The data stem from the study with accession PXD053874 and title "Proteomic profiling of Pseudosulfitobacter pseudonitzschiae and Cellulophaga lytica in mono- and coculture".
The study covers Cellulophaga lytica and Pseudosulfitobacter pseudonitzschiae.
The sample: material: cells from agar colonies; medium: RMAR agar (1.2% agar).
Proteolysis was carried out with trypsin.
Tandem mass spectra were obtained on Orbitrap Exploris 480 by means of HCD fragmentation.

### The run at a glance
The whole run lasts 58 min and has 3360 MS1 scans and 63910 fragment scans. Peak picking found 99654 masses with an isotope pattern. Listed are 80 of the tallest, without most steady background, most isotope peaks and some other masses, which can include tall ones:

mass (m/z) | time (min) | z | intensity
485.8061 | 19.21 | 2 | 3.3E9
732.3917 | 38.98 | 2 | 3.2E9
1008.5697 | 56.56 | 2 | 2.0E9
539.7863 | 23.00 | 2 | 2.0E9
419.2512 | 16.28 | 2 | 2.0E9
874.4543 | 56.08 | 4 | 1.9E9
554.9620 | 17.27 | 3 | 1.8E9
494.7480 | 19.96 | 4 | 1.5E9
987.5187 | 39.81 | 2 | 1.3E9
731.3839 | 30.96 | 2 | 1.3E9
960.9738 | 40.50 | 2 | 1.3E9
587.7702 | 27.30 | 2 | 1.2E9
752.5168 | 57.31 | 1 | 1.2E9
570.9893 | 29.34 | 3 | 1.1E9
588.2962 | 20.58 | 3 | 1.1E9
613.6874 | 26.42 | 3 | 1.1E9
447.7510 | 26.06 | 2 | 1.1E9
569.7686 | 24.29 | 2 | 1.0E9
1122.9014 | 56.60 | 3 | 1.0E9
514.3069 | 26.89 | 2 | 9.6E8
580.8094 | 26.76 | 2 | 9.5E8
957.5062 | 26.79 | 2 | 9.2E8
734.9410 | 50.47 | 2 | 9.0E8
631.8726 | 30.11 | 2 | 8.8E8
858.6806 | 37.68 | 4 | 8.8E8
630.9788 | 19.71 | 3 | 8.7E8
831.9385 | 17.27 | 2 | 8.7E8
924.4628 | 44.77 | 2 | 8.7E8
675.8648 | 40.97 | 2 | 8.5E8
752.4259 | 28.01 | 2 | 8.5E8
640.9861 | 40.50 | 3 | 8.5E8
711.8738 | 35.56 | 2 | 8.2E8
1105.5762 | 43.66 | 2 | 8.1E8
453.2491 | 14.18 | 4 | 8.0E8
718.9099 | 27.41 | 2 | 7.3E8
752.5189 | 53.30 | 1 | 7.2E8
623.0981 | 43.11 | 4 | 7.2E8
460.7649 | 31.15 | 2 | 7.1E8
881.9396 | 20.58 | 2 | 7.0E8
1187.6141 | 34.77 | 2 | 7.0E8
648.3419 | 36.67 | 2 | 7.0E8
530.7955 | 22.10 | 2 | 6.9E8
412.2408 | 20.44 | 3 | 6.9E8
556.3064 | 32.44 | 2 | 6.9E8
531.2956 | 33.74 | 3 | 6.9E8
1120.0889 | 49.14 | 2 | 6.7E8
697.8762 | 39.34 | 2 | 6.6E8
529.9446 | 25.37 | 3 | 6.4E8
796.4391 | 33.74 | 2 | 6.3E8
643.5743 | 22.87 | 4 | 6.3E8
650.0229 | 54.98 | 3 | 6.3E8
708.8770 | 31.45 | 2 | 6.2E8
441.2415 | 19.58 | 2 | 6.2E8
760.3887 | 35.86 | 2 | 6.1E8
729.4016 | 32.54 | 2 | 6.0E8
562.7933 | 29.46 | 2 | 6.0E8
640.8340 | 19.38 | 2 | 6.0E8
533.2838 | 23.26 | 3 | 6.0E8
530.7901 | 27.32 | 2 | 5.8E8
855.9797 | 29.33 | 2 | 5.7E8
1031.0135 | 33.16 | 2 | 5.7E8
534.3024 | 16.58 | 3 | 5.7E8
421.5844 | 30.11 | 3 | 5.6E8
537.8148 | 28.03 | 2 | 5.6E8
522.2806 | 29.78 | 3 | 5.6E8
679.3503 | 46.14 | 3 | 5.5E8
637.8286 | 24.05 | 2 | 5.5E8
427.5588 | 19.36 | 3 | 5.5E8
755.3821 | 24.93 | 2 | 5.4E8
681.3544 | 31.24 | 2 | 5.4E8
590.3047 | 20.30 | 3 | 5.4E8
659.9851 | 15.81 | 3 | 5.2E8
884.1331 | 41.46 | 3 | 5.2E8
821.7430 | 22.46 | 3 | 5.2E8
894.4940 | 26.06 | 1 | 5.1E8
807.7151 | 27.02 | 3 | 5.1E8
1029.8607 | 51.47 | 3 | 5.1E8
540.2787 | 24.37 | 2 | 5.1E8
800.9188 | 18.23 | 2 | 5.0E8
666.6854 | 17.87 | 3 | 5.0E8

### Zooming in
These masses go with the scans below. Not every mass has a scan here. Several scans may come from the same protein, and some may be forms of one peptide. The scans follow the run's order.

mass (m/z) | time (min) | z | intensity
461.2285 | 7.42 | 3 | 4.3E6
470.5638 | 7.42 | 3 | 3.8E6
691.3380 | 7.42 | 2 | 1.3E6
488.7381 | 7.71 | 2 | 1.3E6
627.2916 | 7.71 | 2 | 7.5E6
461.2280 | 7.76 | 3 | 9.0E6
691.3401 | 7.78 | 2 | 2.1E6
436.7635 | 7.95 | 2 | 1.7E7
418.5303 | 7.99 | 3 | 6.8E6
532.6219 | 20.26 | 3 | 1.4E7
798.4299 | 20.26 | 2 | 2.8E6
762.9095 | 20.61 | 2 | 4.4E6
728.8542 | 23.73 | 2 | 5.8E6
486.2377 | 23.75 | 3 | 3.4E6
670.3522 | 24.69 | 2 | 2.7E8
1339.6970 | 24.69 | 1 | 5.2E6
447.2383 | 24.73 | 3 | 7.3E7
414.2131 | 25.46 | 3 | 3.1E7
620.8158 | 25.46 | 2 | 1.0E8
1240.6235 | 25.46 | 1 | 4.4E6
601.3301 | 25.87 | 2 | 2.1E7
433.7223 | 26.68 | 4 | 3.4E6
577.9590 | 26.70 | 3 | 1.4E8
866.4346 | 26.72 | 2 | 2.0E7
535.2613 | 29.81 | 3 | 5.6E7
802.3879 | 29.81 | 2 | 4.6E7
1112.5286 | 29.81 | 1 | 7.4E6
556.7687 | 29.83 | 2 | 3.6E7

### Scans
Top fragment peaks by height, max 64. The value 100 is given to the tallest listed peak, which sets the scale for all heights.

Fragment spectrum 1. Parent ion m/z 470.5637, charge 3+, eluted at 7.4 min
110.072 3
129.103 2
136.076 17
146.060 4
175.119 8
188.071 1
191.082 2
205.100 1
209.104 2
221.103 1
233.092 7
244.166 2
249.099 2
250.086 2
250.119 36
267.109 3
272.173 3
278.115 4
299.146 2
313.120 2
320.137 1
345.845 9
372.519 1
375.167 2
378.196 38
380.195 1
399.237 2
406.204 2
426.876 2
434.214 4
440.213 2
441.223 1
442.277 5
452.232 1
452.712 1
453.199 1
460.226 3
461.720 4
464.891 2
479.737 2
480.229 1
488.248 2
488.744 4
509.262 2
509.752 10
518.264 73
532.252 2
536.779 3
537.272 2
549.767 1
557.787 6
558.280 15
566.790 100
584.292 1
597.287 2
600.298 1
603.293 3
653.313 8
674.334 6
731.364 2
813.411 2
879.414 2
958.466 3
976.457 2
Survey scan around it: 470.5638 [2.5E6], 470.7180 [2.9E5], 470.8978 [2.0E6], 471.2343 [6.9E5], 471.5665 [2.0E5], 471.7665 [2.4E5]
Marked peaks: 175.119: y1 | 441.223: y7++ | 518.264: y9++ | 345.845: y9+++ | 566.790: y10++ | 378.196: y10+++ | 278.115: b2 | 375.167: b3 | 509.752: y9-NH3++ | 558.280: y10-NH3++ | 250.119: a2 | 464.891: parent-NH3+++ | 380.195: internal-PPGQ | 110.072: imm(H) | 136.076: imm(Y)
Best hit: NYPPGQHGNNRR
Posterior probability: 30%
Alternative assignments: another sequence or form (prob. 70%)
Source protein: Small ribosomal subunit protein uS4 (rpsD, F0RF17), if the peptide is right

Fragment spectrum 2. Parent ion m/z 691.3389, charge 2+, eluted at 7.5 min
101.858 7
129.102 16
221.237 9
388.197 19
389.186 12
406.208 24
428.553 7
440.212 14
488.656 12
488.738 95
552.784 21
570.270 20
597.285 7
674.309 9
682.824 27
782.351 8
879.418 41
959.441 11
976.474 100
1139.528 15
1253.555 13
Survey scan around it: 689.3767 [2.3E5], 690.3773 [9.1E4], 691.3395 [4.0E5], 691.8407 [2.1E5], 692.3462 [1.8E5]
Marked peaks: 597.285: y5 | 879.418: y8 | 440.212: y8++ | 976.474: y9 | 488.738: y9++ | 1139.528: y10 | 570.270: y10++ | 406.208: b3 | 959.441: y9-NH3 | 388.197: b3-H2O | 389.186: b3-NH3 | 682.824: parent-NH3++
Best hit: KNYPPGQHGNNR
Posterior probability: 99%
Source protein: Small ribosomal subunit protein uS4 (rpsD, F0RF17)

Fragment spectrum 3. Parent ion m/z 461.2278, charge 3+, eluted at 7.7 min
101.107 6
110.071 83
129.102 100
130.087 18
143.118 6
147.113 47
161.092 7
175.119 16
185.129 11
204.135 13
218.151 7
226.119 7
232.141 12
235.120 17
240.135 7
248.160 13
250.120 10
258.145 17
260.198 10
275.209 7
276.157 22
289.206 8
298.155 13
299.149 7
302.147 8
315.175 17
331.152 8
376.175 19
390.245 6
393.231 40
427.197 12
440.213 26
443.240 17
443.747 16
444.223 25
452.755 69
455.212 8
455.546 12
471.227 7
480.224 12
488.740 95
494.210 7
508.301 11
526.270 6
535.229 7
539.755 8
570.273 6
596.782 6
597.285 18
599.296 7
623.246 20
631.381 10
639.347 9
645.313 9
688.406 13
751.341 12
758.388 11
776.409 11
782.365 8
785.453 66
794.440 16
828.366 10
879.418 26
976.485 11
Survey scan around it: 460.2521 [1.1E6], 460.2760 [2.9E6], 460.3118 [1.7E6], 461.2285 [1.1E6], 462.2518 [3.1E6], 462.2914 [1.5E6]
Same neutral mass as scan 2, in a different charge state and at about the same time. Shared peaks include that scan's y5, y8, y8++, y9++ and y10++.
Marked peaks: 175.119: y1 | 597.285: y5 | 299.149: y5++ | 782.365: y7 | 879.418: y8 | 440.213: y8++ | 488.740: y9++ | 570.273: y10++ | 480.224: y9-NH3++ | 226.119: b2-NH3 | 101.107: a1 | 110.071: imm(H)
Best hit: KNYPPGQHGNNR
Posterior probability: 90%
Source protein: Small ribosomal subunit protein uS4 (rpsD, F0RF17)

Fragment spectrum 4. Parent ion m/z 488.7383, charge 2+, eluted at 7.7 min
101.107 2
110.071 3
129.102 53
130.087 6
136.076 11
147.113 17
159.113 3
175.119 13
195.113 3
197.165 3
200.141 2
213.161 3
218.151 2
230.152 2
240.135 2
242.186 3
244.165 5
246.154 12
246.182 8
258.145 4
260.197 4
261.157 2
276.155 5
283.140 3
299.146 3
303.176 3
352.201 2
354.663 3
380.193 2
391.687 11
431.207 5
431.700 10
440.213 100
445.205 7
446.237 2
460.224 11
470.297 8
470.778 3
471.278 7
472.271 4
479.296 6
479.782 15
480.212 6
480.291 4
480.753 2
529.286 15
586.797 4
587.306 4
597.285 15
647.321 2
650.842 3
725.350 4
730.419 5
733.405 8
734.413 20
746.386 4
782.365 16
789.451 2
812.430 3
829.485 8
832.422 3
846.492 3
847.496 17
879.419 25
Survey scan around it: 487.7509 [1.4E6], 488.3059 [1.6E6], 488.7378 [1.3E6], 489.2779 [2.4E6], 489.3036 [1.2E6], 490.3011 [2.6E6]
Against scan 3, this peptide measures about 405.20 Da lighter. The peaks in common include scan 3's y1, y5, y5++, y7, y8 and y8++.
Marked peaks: 175.119: y1 | 460.224: y4 | 597.285: y5 | 299.146: y5++ | 725.350: y6 | 782.365: y7 | 391.687: y7++ | 879.419: y8 | 440.213: y8++ | 195.113: b2 | 380.193: b4 | 354.663: y6-NH3++ | 431.700: y8-NH3++ | 283.140: internal-PGQ | 110.071: imm(H)
Best hit: PPGQHGNNR
Posterior probability: 99%
Source protein: Small ribosomal subunit protein uS4 (rpsD, F0RF17)

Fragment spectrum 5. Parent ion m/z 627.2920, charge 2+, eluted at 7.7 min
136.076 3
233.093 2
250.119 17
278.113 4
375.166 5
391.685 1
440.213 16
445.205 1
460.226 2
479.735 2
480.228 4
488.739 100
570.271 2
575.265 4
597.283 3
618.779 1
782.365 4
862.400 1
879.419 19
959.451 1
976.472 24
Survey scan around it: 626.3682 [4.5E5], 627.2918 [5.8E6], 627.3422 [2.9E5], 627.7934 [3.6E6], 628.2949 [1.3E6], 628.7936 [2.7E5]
Against scan 3, this peptide measures about 128.09 Da lighter. Shared peaks include that scan's y5, y7, y8, y8++, y9++ and y10++.
Marked peaks: 460.226: y4 | 597.283: y5 | 782.365: y7 | 391.685: y7++ | 879.419: y8 | 440.213: y8++ | 976.472: y9 | 488.739: y9++ | 570.271: y10++ | 278.113: b2 | 375.166: b3 | 862.400: y8-NH3 | 959.451: y9-NH3 | 480.228: y9-NH3++ | 250.119: a2 | 618.779: parent-NH3++ | 136.076: imm(Y)
Best hit: NYPPGQHGNNR
Posterior probability: 99%
Source protein: Small ribosomal subunit protein uS4 (rpsD, F0RF17)

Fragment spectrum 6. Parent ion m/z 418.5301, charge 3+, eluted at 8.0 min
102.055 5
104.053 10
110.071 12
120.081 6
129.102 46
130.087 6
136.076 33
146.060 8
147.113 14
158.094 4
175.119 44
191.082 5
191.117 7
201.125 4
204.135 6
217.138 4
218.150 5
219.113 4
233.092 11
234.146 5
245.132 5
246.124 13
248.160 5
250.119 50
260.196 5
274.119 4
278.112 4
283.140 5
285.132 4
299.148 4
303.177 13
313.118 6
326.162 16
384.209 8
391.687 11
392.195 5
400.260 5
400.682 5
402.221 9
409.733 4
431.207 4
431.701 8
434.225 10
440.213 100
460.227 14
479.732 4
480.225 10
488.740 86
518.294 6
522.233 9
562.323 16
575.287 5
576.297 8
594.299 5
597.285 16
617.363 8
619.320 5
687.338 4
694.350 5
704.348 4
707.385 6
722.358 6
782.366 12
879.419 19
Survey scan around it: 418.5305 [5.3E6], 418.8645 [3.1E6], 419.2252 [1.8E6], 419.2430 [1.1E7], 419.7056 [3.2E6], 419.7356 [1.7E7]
The same neutral mass as scan 5, in a different charge state and at about the same time. Recurring here: scan 5's b2, y4, y5, y7, y7++, y8, y8++ and y9++.
Marked peaks: 175.119: y1 | 460.227: y4 | 597.285: y5 | 299.148: y5++ | 782.366: y7 | 391.687: y7++ | 879.419: y8 | 440.213: y8++ | 488.740: y9++ | 326.162: y9+++ | 278.112: b2 | 158.094: y1-NH3 | 431.701: y8-NH3++ | 480.225: y9-NH3++ | 250.119: a2 | 283.140: internal-PGQ | 110.071: imm(H) | 136.076: imm(Y)
Best hit: NYPPGQHGNNR
Posterior probability: 99%
Source protein: Small ribosomal subunit protein uS4 (rpsD, F0RF17)

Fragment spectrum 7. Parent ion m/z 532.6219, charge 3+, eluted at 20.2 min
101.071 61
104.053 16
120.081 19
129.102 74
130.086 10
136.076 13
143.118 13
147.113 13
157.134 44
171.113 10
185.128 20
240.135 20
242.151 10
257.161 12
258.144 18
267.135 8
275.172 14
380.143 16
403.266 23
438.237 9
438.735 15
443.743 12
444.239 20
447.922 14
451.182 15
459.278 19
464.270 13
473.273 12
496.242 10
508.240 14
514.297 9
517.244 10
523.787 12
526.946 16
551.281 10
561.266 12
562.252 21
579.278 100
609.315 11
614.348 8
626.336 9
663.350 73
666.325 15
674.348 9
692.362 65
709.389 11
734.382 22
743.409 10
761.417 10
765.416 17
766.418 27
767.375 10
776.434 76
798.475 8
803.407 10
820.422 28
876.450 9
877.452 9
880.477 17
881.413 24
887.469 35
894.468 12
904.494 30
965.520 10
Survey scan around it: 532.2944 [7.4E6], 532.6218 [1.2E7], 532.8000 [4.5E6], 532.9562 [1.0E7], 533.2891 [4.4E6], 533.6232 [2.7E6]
Marked peaks: 147.113: y1 | 275.172: y2 | 403.266: y3 | 663.350: y5 | 776.434: y6 | 904.494: y7 | 626.336: y10++ | 734.382: y12++ | 508.240: b4 | 579.278: b5 | 692.362: b6 | 820.422: b7 | 129.102: y1-H2O | 130.086: y1-NH3 | 257.161: y2-H2O | 258.144: y2-NH3 | 514.297: y4-H2O | 887.469: y7-NH3 | 443.743: y7-H2O++ | 444.239: y7-NH3++ | 561.266: b5-H2O | 562.252: b5-NH3 | 674.348: b6-H2O | 551.281: a5 | 526.946: parent-NH3+++ | 157.134: internal-AI-CO | 185.128: internal-AI | 242.151: internal-IQ | 380.143: internal-SEY | 451.182: internal-SEYA | 517.244: internal-MEKQ | 101.071: imm(Q) | 104.053: imm(M) | 136.076: imm(Y)
Best hit: KSEYAIQLMEKQK
Posterior probability: 99%
Source protein: Small ribosomal subunit protein uS4 (rpsD, F0RF17)

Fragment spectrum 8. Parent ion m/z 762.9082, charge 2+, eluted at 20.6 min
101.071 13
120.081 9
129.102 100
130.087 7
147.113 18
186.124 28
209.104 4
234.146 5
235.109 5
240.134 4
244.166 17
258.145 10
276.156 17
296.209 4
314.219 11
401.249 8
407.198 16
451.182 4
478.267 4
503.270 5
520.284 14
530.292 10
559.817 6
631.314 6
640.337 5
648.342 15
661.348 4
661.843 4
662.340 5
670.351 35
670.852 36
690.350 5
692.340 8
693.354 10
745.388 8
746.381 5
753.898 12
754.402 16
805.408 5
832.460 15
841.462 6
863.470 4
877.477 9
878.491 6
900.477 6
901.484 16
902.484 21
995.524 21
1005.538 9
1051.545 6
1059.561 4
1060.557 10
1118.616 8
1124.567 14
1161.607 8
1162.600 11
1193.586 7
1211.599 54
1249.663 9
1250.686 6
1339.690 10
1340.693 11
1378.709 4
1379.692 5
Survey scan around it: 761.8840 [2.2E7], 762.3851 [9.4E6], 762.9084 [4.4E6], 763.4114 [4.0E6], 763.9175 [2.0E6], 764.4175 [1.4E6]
Marked peaks: 147.113: y1 | 276.156: y2 | 407.198: y3 | 520.284: y4 | 648.342: y5 | 832.460: y7 | 995.524: y8 | 1124.567: y9 | 1211.599: y10 | 1339.690: y11 | 670.351: y11++ | 186.124: b2 | 314.219: b3 | 401.249: b4 | 530.292: b5 | 693.354: b6 | 877.477: b8 | 1005.538: b9 | 503.270: b9++ | 1118.616: b10 | 559.817: b10++ | 1249.663: b11 | 1378.709: b12 | 129.102: y1-H2O | 130.087: y1-NH3 | 258.145: y2-H2O | 631.314: y5-NH3 | 1193.586: y10-H2O | 661.348: y11-H2O++ | 661.843: y11-NH3++ | 296.209: b3-H2O | 746.381: b7-H2O | 753.898: parent-H2O++ | 754.402: parent-NH3++ | 235.109: internal-YA | 451.182: internal-SEYA | 101.071: imm(Q) | 662.340: y11-NH3++ 13C | 670.852: y11++ 13C | 1340.693: y11 13C
Best hit: GKKSEYAIQLMEK
Posterior probability: 99%
Source protein: Small ribosomal subunit protein uS4 (rpsD, F0RF17)

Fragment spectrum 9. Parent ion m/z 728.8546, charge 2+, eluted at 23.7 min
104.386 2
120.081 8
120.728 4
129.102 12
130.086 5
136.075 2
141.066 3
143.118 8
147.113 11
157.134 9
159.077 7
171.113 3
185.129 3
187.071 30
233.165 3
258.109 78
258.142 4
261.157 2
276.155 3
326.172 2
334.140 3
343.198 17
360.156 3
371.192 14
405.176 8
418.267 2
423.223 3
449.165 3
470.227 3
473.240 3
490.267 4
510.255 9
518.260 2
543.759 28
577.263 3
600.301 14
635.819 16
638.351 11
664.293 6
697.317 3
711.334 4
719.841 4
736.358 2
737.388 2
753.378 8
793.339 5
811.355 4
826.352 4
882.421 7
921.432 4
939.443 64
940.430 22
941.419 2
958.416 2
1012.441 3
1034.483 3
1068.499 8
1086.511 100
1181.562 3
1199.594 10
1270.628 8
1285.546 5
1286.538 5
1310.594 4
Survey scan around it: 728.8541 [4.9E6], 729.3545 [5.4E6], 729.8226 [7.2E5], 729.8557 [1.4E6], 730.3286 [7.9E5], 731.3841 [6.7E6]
Marked peaks: 147.113: y1 | 276.155: y2 | 423.223: y3 | 510.255: y4 | 638.351: y5 | 753.378: y6 | 882.421: y7 | 939.443: y8 | 470.227: y8++ | 1086.511: y9 | 543.759: y9++ | 1199.594: y10 | 600.301: y10++ | 1270.628: y11 | 635.819: y11++ | 187.071: b2 | 258.109: b3 | 371.192: b4 | 518.260: b5 | 1034.483: b10 | 1310.594: b12 | 129.102: y1-H2O | 130.086: y1-NH3 | 258.142: y2-H2O | 736.358: y6-NH3 | 921.432: y8-H2O | 1068.499: y9-H2O | 159.077: a2 | 343.198: a4 | 490.267: a5 | 719.841: parent-H2O++ | 157.134: internal-AI-CO | 185.129: internal-AI | 233.165: internal-IF-CO | 261.157: internal-IF | 334.140: internal-FGE | 449.165: internal-FGED | 120.081: imm(F)
Best hit: GEAIFGEDKSFEK
Posterior probability: 99%
Source protein: Small ribosomal subunit protein uS4 (rpsD, F0RF17)

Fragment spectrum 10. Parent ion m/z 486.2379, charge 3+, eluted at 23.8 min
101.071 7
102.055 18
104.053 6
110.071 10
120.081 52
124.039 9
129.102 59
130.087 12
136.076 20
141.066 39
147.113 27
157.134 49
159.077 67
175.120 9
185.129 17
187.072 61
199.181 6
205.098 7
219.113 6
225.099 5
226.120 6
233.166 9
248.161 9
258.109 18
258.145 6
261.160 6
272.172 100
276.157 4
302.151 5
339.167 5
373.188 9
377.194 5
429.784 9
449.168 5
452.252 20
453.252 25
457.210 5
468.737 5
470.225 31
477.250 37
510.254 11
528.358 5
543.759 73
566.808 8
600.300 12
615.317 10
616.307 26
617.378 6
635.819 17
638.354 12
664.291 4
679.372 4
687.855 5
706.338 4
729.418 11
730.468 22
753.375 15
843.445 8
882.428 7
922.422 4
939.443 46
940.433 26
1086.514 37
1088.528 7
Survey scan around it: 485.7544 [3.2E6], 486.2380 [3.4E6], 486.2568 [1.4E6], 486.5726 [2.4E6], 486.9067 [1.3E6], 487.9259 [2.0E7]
The same neutral mass as scan 9, at another charge and at about the same time. The peaks in common include that scan's y6, y7, y8, y8++, y9, y9++, y10++ and y11++.
Marked peaks: 147.113: y1 | 276.157: y2 | 510.254: y4 | 638.354: y5 | 753.375: y6 | 377.194: y6++ | 882.428: y7 | 939.443: y8 | 470.225: y8++ | 1086.514: y9 | 543.759: y9++ | 600.300: y10++ | 635.819: y11++ | 187.072: b2 | 258.109: b3 | 129.102: y1-H2O | 130.087: y1-NH3 | 258.145: y2-H2O | 922.422: y8-NH3 | 159.077: a2 | 157.134: internal-AI-CO | 185.129: internal-AI | 205.098: internal-FG | 233.166: internal-IF-CO | 261.160: internal-IF | 449.168: internal-FGED | 102.055: imm(E) | 120.081: imm(F)
Best hit: GEAIFGEDKSFEK
Posterior probability: 99%
Source protein: Small ribosomal subunit protein uS4 (rpsD, F0RF17)

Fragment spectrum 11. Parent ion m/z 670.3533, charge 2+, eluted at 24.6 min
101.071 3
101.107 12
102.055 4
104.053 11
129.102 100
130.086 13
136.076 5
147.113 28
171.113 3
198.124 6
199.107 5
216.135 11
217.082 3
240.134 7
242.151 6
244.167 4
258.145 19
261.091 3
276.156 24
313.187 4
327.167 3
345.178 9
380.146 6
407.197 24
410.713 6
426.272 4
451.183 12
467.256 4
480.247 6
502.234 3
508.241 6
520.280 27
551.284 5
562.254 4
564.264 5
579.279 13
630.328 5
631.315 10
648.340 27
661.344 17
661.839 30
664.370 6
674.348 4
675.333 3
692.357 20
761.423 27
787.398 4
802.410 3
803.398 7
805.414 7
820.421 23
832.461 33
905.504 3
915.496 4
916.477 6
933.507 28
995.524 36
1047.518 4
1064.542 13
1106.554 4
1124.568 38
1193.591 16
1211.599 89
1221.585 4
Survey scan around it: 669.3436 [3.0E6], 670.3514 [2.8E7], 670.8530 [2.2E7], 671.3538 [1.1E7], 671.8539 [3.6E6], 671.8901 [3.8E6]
Relative to scan 8, this peptide measures about 185.11 Da lighter. Recurring here: scan 8's y2, y3, y4, y5, y7, y8, y9 and y10. Moved by the same mass: scan 8's b4 to 216.135 (b2 here), b5 to 345.178 (b3 here), b6 to 508.241 (b4 here), b8 to 692.357 (b6 here), b9 to 820.421 (b7 here).
Marked peaks: 147.113: y1 | 276.156: y2 | 407.197: y3 | 520.280: y4 | 648.340: y5 | 761.423: y6 | 832.461: y7 | 995.524: y8 | 1124.568: y9 | 1211.599: y10 | 216.135: b2 | 345.178: b3 | 508.241: b4 | 579.279: b5 | 692.357: b6 | 820.421: b7 | 410.713: b7++ | 933.507: b8 | 467.256: b8++ | 1064.542: b9 | 1193.591: b10 | 129.102: y1-H2O | 130.086: y1-NH3 | 258.145: y2-H2O | 630.328: y5-H2O | 631.315: y5-NH3 | 1106.554: y9-H2O | 198.124: b2-H2O | 199.107: b2-NH3 | 327.167: b3-H2O | 562.254: b5-NH3 | 674.348: b6-H2O | 675.333: b6-NH3 | 802.410: b7-H2O | 803.398: b7-NH3 | 915.496: b8-H2O | 916.477: b8-NH3 | 1047.518: b9-NH3 | 101.107: a1 | 480.247: a4 | 551.284: a5 | 664.370: a6 | 905.504: a8 | 661.344: parent-H2O++ | 661.839: parent-NH3++ | 217.082: internal-SE | 242.151: internal-IQ | 261.091: internal-ME | 313.187: internal-AIQ | 380.146: internal-SEY | 426.272: internal-AIQL | 451.183: internal-SEYA | 502.234: internal-QLME | 101.071: imm(Q) | 102.055: imm(E) | 104.053: imm(M) | 136.076: imm(Y)
Best hit: KSEYAIQLMEK
Posterior probability: 99%
Source protein: Small ribosomal subunit protein uS4 (rpsD, F0RF17)

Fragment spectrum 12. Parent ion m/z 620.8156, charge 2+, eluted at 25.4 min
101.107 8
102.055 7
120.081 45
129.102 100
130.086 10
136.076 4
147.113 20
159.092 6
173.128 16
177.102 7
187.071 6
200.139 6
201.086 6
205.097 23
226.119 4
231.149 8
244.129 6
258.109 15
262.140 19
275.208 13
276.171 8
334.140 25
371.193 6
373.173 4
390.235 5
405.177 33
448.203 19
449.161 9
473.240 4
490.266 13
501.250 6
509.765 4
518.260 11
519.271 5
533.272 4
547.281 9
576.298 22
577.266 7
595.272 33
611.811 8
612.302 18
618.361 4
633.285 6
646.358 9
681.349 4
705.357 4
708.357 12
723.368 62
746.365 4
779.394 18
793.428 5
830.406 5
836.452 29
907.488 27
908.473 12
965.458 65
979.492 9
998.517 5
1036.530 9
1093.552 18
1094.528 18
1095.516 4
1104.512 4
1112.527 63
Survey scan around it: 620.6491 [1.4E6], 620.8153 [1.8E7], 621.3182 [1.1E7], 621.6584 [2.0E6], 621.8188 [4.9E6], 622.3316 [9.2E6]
Marked peaks: 147.113: y1 | 262.140: y2 | 448.203: y4 | 595.272: y5 | 708.357: y6 | 779.394: y7 | 965.458: y9 | 1112.527: y10 | 276.171: b2 | 533.272: b5 | 646.358: b6 | 793.428: b7 | 979.492: b9 | 129.102: y1-H2O | 130.086: y1-NH3 | 244.129: y2-H2O | 373.173: y3-H2O | 577.266: y5-H2O | 101.107: a1 | 618.361: a6 | 611.811: parent-H2O++ | 612.302: parent-NH3++ | 177.102: internal-FG-CO | 187.071: internal-GE | 201.086: internal-EA | 205.097: internal-FG | 258.109: internal-GEA | 334.140: internal-FGE | 371.193: internal-GEAI | 405.177: internal-FGEA | 102.055: imm(E) | 120.081: imm(F)
Best hit: KFGEAIFGEDK
Posterior probability: 99%
Source protein: Small ribosomal subunit protein uS4 (rpsD, F0RF17)

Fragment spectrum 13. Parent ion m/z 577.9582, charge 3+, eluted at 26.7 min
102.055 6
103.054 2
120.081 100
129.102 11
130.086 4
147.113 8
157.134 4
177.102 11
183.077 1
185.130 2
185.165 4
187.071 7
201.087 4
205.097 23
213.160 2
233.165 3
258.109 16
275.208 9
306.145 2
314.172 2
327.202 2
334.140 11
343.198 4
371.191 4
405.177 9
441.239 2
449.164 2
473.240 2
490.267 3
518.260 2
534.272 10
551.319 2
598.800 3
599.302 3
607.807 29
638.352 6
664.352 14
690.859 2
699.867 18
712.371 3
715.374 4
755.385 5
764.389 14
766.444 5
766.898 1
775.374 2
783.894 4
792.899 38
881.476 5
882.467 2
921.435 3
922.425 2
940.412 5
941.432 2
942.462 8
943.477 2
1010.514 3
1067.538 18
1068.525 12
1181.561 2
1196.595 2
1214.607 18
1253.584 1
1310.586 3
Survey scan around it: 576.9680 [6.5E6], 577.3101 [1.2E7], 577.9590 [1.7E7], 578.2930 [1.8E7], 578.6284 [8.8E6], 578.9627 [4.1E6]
Relative to scan 9, the neutral mass is about 275.16 Da heavier. Recurring here: that scan's y1. Moved by the same mass, divided by the ion's charge: that scan's y2 to 551.319 (y4 here), y8 to 1214.607 (y10 here), y8++ to 607.807 (y10++ here).
Marked peaks: 147.113: y1 | 275.208: y2 | 551.319: y4 | 638.352: y5 | 766.444: y6 | 881.476: y7 | 441.239: y7++ | 1010.514: y8 | 1067.538: y9 | 534.272: y9++ | 1214.607: y10 | 607.807: y10++ | 664.352: y11++ | 699.867: y12++ | 764.389: y13++ | 792.899: y14++ | 205.097: b2 | 334.140: b3 | 405.177: b4 | 518.260: b5 | 129.102: y1-H2O | 130.086: y1-NH3 | 1196.595: y10-H2O | 598.800: y10-H2O++ | 690.859: y12-H2O++ | 755.385: y13-H2O++ | 783.894: y14-H2O++ | 177.102: a2 | 306.145: a3 | 490.267: a5 | 157.134: internal-AI-CO | 183.077: internal-EA-H2O | 185.130: internal-AI | 187.071: internal-GE | 201.087: internal-EA | 258.109: internal-GEA | 314.172: internal-EAI | 371.191: internal-GEAI | 449.164: internal-FGED | 102.055: imm(E) | 120.081: imm(F) | 599.302: y10-H2O++ 13C
Best hit: FGEAIFGEDKSFEKK
Posterior probability: 99%
Source protein: Small ribosomal subunit protein uS4 (rpsD, F0RF17)

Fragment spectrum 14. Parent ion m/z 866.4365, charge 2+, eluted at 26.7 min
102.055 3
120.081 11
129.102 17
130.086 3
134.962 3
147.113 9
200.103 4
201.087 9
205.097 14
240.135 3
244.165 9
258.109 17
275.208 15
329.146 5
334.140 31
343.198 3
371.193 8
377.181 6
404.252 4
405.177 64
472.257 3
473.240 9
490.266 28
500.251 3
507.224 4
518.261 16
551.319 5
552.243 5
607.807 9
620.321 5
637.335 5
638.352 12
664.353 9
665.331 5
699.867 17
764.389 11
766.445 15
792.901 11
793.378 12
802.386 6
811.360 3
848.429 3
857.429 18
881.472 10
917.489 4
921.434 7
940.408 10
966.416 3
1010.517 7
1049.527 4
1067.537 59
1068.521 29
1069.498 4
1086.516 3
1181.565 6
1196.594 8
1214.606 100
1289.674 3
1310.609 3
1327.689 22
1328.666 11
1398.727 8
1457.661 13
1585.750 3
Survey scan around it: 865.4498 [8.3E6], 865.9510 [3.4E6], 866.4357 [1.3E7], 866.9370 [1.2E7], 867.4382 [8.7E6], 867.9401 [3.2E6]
Same neutral mass as scan 13, at another charge and at about the same time. Shared peaks include that scan's y8, y9, y10, y10++, y11++, y12++, y13++ and y14++.
Marked peaks: 147.113: y1 | 275.208: y2 | 404.252: y3 | 551.319: y4 | 638.352: y5 | 766.445: y6 | 881.472: y7 | 1010.517: y8 | 1067.537: y9 | 1214.606: y10 | 607.807: y10++ | 1327.689: y11 | 664.353: y11++ | 1398.727: y12 | 699.867: y12++ | 764.389: y13++ | 792.901: y14++ | 205.097: b2 | 334.140: b3 | 405.177: b4 | 518.261: b5 | 665.331: b6 | 966.416: b9 | 1457.661: b13 | 1585.750: b14 | 793.378: b14++ | 129.102: y1-H2O | 130.086: y1-NH3 | 1049.527: y9-H2O | 1196.594: y10-H2O | 500.251: b5-H2O | 1310.609: b12-H2O | 377.181: a4 | 490.266: a5 | 637.335: a6 | 857.429: parent-H2O++ | 201.087: internal-EA | 258.109: internal-GEA | 371.193: internal-GEAI | 102.055: imm(E) | 120.081: imm(F)
Best hit: FGEAIFGEDKSFEKK
Posterior probability: 99%
Source protein: Small ribosomal subunit protein uS4 (rpsD, F0RF17)

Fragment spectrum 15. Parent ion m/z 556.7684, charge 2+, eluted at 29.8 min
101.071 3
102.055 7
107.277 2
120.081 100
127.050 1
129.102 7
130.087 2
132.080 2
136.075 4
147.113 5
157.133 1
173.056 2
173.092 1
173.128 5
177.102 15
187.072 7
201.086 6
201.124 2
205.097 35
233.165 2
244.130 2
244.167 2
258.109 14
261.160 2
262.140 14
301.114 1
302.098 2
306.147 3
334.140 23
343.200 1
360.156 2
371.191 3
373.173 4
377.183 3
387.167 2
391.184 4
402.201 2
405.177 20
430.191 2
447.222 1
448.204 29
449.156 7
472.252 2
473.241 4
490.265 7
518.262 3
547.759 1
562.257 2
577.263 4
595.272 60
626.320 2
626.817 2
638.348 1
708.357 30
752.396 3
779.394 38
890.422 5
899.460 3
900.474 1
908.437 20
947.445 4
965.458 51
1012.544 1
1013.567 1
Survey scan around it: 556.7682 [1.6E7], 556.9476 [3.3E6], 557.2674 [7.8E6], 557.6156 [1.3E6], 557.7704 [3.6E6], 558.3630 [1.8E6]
Against scan 12, this peptide measures about 128.09 Da lighter. Shared peaks include that scan's y1, y2, y4, y5, y6, y7 and y9. Shifted by that mass: scan 12's b5 to 405.177 (b4 here), b6 to 518.262 (b5 here).
Marked peaks: 147.113: y1 | 262.140: y2 | 391.184: y3 | 448.204: y4 | 595.272: y5 | 708.357: y6 | 779.394: y7 | 908.437: y8 | 965.458: y9 | 205.097: b2 | 334.140: b3 | 405.177: b4 | 518.262: b5 | 129.102: y1-H2O | 130.087: y1-NH3 | 244.130: y2-H2O | 373.173: y3-H2O | 430.191: y4-H2O | 577.263: y5-H2O | 890.422: y8-H2O | 947.445: y9-H2O | 387.167: b4-H2O | 177.102: a2 | 306.147: a3 | 377.183: a4 | 490.265: a5 | 547.759: parent-H2O++ | 173.092: internal-EA-CO | 187.072: internal-GE | 201.086: internal-EA | 233.165: internal-IF-CO | 258.109: internal-GEA | 261.160: internal-IF | 302.098: internal-GED | 371.191: internal-GEAI | 447.222: internal-IFGE | 102.055: imm(E) | 120.081: imm(F)
Best hit: FGEAIFGEDK
Posterior probability: 99%
Source protein: Small ribosomal subunit protein uS4 (rpsD, F0RF17)

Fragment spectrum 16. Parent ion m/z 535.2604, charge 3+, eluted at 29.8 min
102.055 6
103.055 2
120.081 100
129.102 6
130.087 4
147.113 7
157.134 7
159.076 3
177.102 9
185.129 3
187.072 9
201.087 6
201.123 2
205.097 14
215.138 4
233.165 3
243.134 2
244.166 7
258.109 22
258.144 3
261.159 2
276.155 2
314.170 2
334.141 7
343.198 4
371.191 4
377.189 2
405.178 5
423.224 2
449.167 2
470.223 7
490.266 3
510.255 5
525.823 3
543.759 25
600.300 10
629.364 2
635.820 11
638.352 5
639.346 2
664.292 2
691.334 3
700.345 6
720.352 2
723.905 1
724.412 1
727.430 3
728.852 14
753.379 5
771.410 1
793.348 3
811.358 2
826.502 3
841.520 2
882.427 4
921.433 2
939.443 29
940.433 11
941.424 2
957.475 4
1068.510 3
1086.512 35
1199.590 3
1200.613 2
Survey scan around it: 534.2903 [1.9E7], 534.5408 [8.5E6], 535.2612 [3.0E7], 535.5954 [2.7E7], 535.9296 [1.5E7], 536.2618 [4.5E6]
Against scan 13, this peptide measures about 128.09 Da lighter. Recurring here: that scan's b2, b3, b4 and y1. Shifted by that mass, divided by the ion's charge: that scan's y4 to 423.224 (y3 here), y5 to 510.255 (y4 here), y6 to 638.352 (y5 here), y7 to 753.379 (y6 here), y7++ to 377.189 (y6++ here).
Marked peaks: 147.113: y1 | 276.155: y2 | 423.224: y3 | 510.255: y4 | 638.352: y5 | 753.379: y6 | 377.189: y6++ | 882.427: y7 | 939.443: y8 | 470.223: y8++ | 1086.512: y9 | 543.759: y9++ | 1199.590: y10 | 600.300: y10++ | 635.820: y11++ | 700.345: y12++ | 728.852: y13++ | 205.097: b2 | 334.141: b3 | 405.178: b4 | 129.102: y1-H2O | 130.087: y1-NH3 | 258.144: y2-H2O | 921.433: y8-H2O | 1068.510: y9-H2O | 691.334: y12-H2O++ | 177.102: a2 | 157.134: internal-AI-CO | 159.076: internal-GE-CO | 185.129: internal-AI | 187.072: internal-GE | 201.087: internal-EA | 233.165: internal-IF-CO | 258.109: internal-GEA | 261.159: internal-IF | 314.170: internal-EAI | 371.191: internal-GEAI | 449.167: internal-FGED | 102.055: imm(E) | 120.081: imm(F)
Best hit: FGEAIFGEDKSFEK
Posterior probability: 99%
Source protein: Small ribosomal subunit protein uS4 (rpsD, F0RF17)

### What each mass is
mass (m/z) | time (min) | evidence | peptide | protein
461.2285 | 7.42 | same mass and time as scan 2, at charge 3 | KNYPPGQHGNNR | rpsD
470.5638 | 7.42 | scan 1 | NYPPGQHGNNRR (only a guess) | rpsD, if the peptide is right
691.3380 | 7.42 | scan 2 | KNYPPGQHGNNR | rpsD
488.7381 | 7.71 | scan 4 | PPGQHGNNR | rpsD
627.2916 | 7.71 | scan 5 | NYPPGQHGNNR | rpsD
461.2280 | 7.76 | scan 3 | KNYPPGQHGNNR | rpsD
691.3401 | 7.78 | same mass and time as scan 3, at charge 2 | KNYPPGQHGNNR | rpsD
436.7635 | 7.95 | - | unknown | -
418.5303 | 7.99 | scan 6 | NYPPGQHGNNR | rpsD
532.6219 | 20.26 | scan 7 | KSEYAIQLMEKQK | rpsD
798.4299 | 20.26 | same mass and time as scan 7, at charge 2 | KSEYAIQLMEKQK | rpsD
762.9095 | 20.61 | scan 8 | GKKSEYAIQLMEK | rpsD
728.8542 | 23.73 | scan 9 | GEAIFGEDKSFEK | rpsD
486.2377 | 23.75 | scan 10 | GEAIFGEDKSFEK | rpsD
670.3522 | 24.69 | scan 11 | KSEYAIQLMEK | rpsD
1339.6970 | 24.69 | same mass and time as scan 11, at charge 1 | KSEYAIQLMEK | rpsD
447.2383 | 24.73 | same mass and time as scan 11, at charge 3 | KSEYAIQLMEK | rpsD
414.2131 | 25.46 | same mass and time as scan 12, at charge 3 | KFGEAIFGEDK | rpsD
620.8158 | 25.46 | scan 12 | KFGEAIFGEDK | rpsD
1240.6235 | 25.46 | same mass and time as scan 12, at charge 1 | KFGEAIFGEDK | rpsD
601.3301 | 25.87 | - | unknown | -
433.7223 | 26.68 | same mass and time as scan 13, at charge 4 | FGEAIFGEDKSFEKK | rpsD
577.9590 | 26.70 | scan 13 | FGEAIFGEDKSFEKK | rpsD
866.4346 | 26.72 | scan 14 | FGEAIFGEDKSFEKK | rpsD
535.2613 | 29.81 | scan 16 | FGEAIFGEDKSFEK | rpsD
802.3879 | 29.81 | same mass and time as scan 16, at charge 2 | FGEAIFGEDKSFEK | rpsD
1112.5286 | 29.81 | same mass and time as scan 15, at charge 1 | FGEAIFGEDK | rpsD
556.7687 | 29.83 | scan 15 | FGEAIFGEDK | rpsD

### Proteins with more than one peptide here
- Scans 2, 3, 4, 5, 6, 7, 8, 9, 10, 11, 12, 13, 14, 15 and 16: 11 peptides of Small ribosomal subunit protein uS4 (rpsD, F0RF17). These scans cover residues 14-40 and 43-57 of its 201 residues. Scan 1 may belong here too.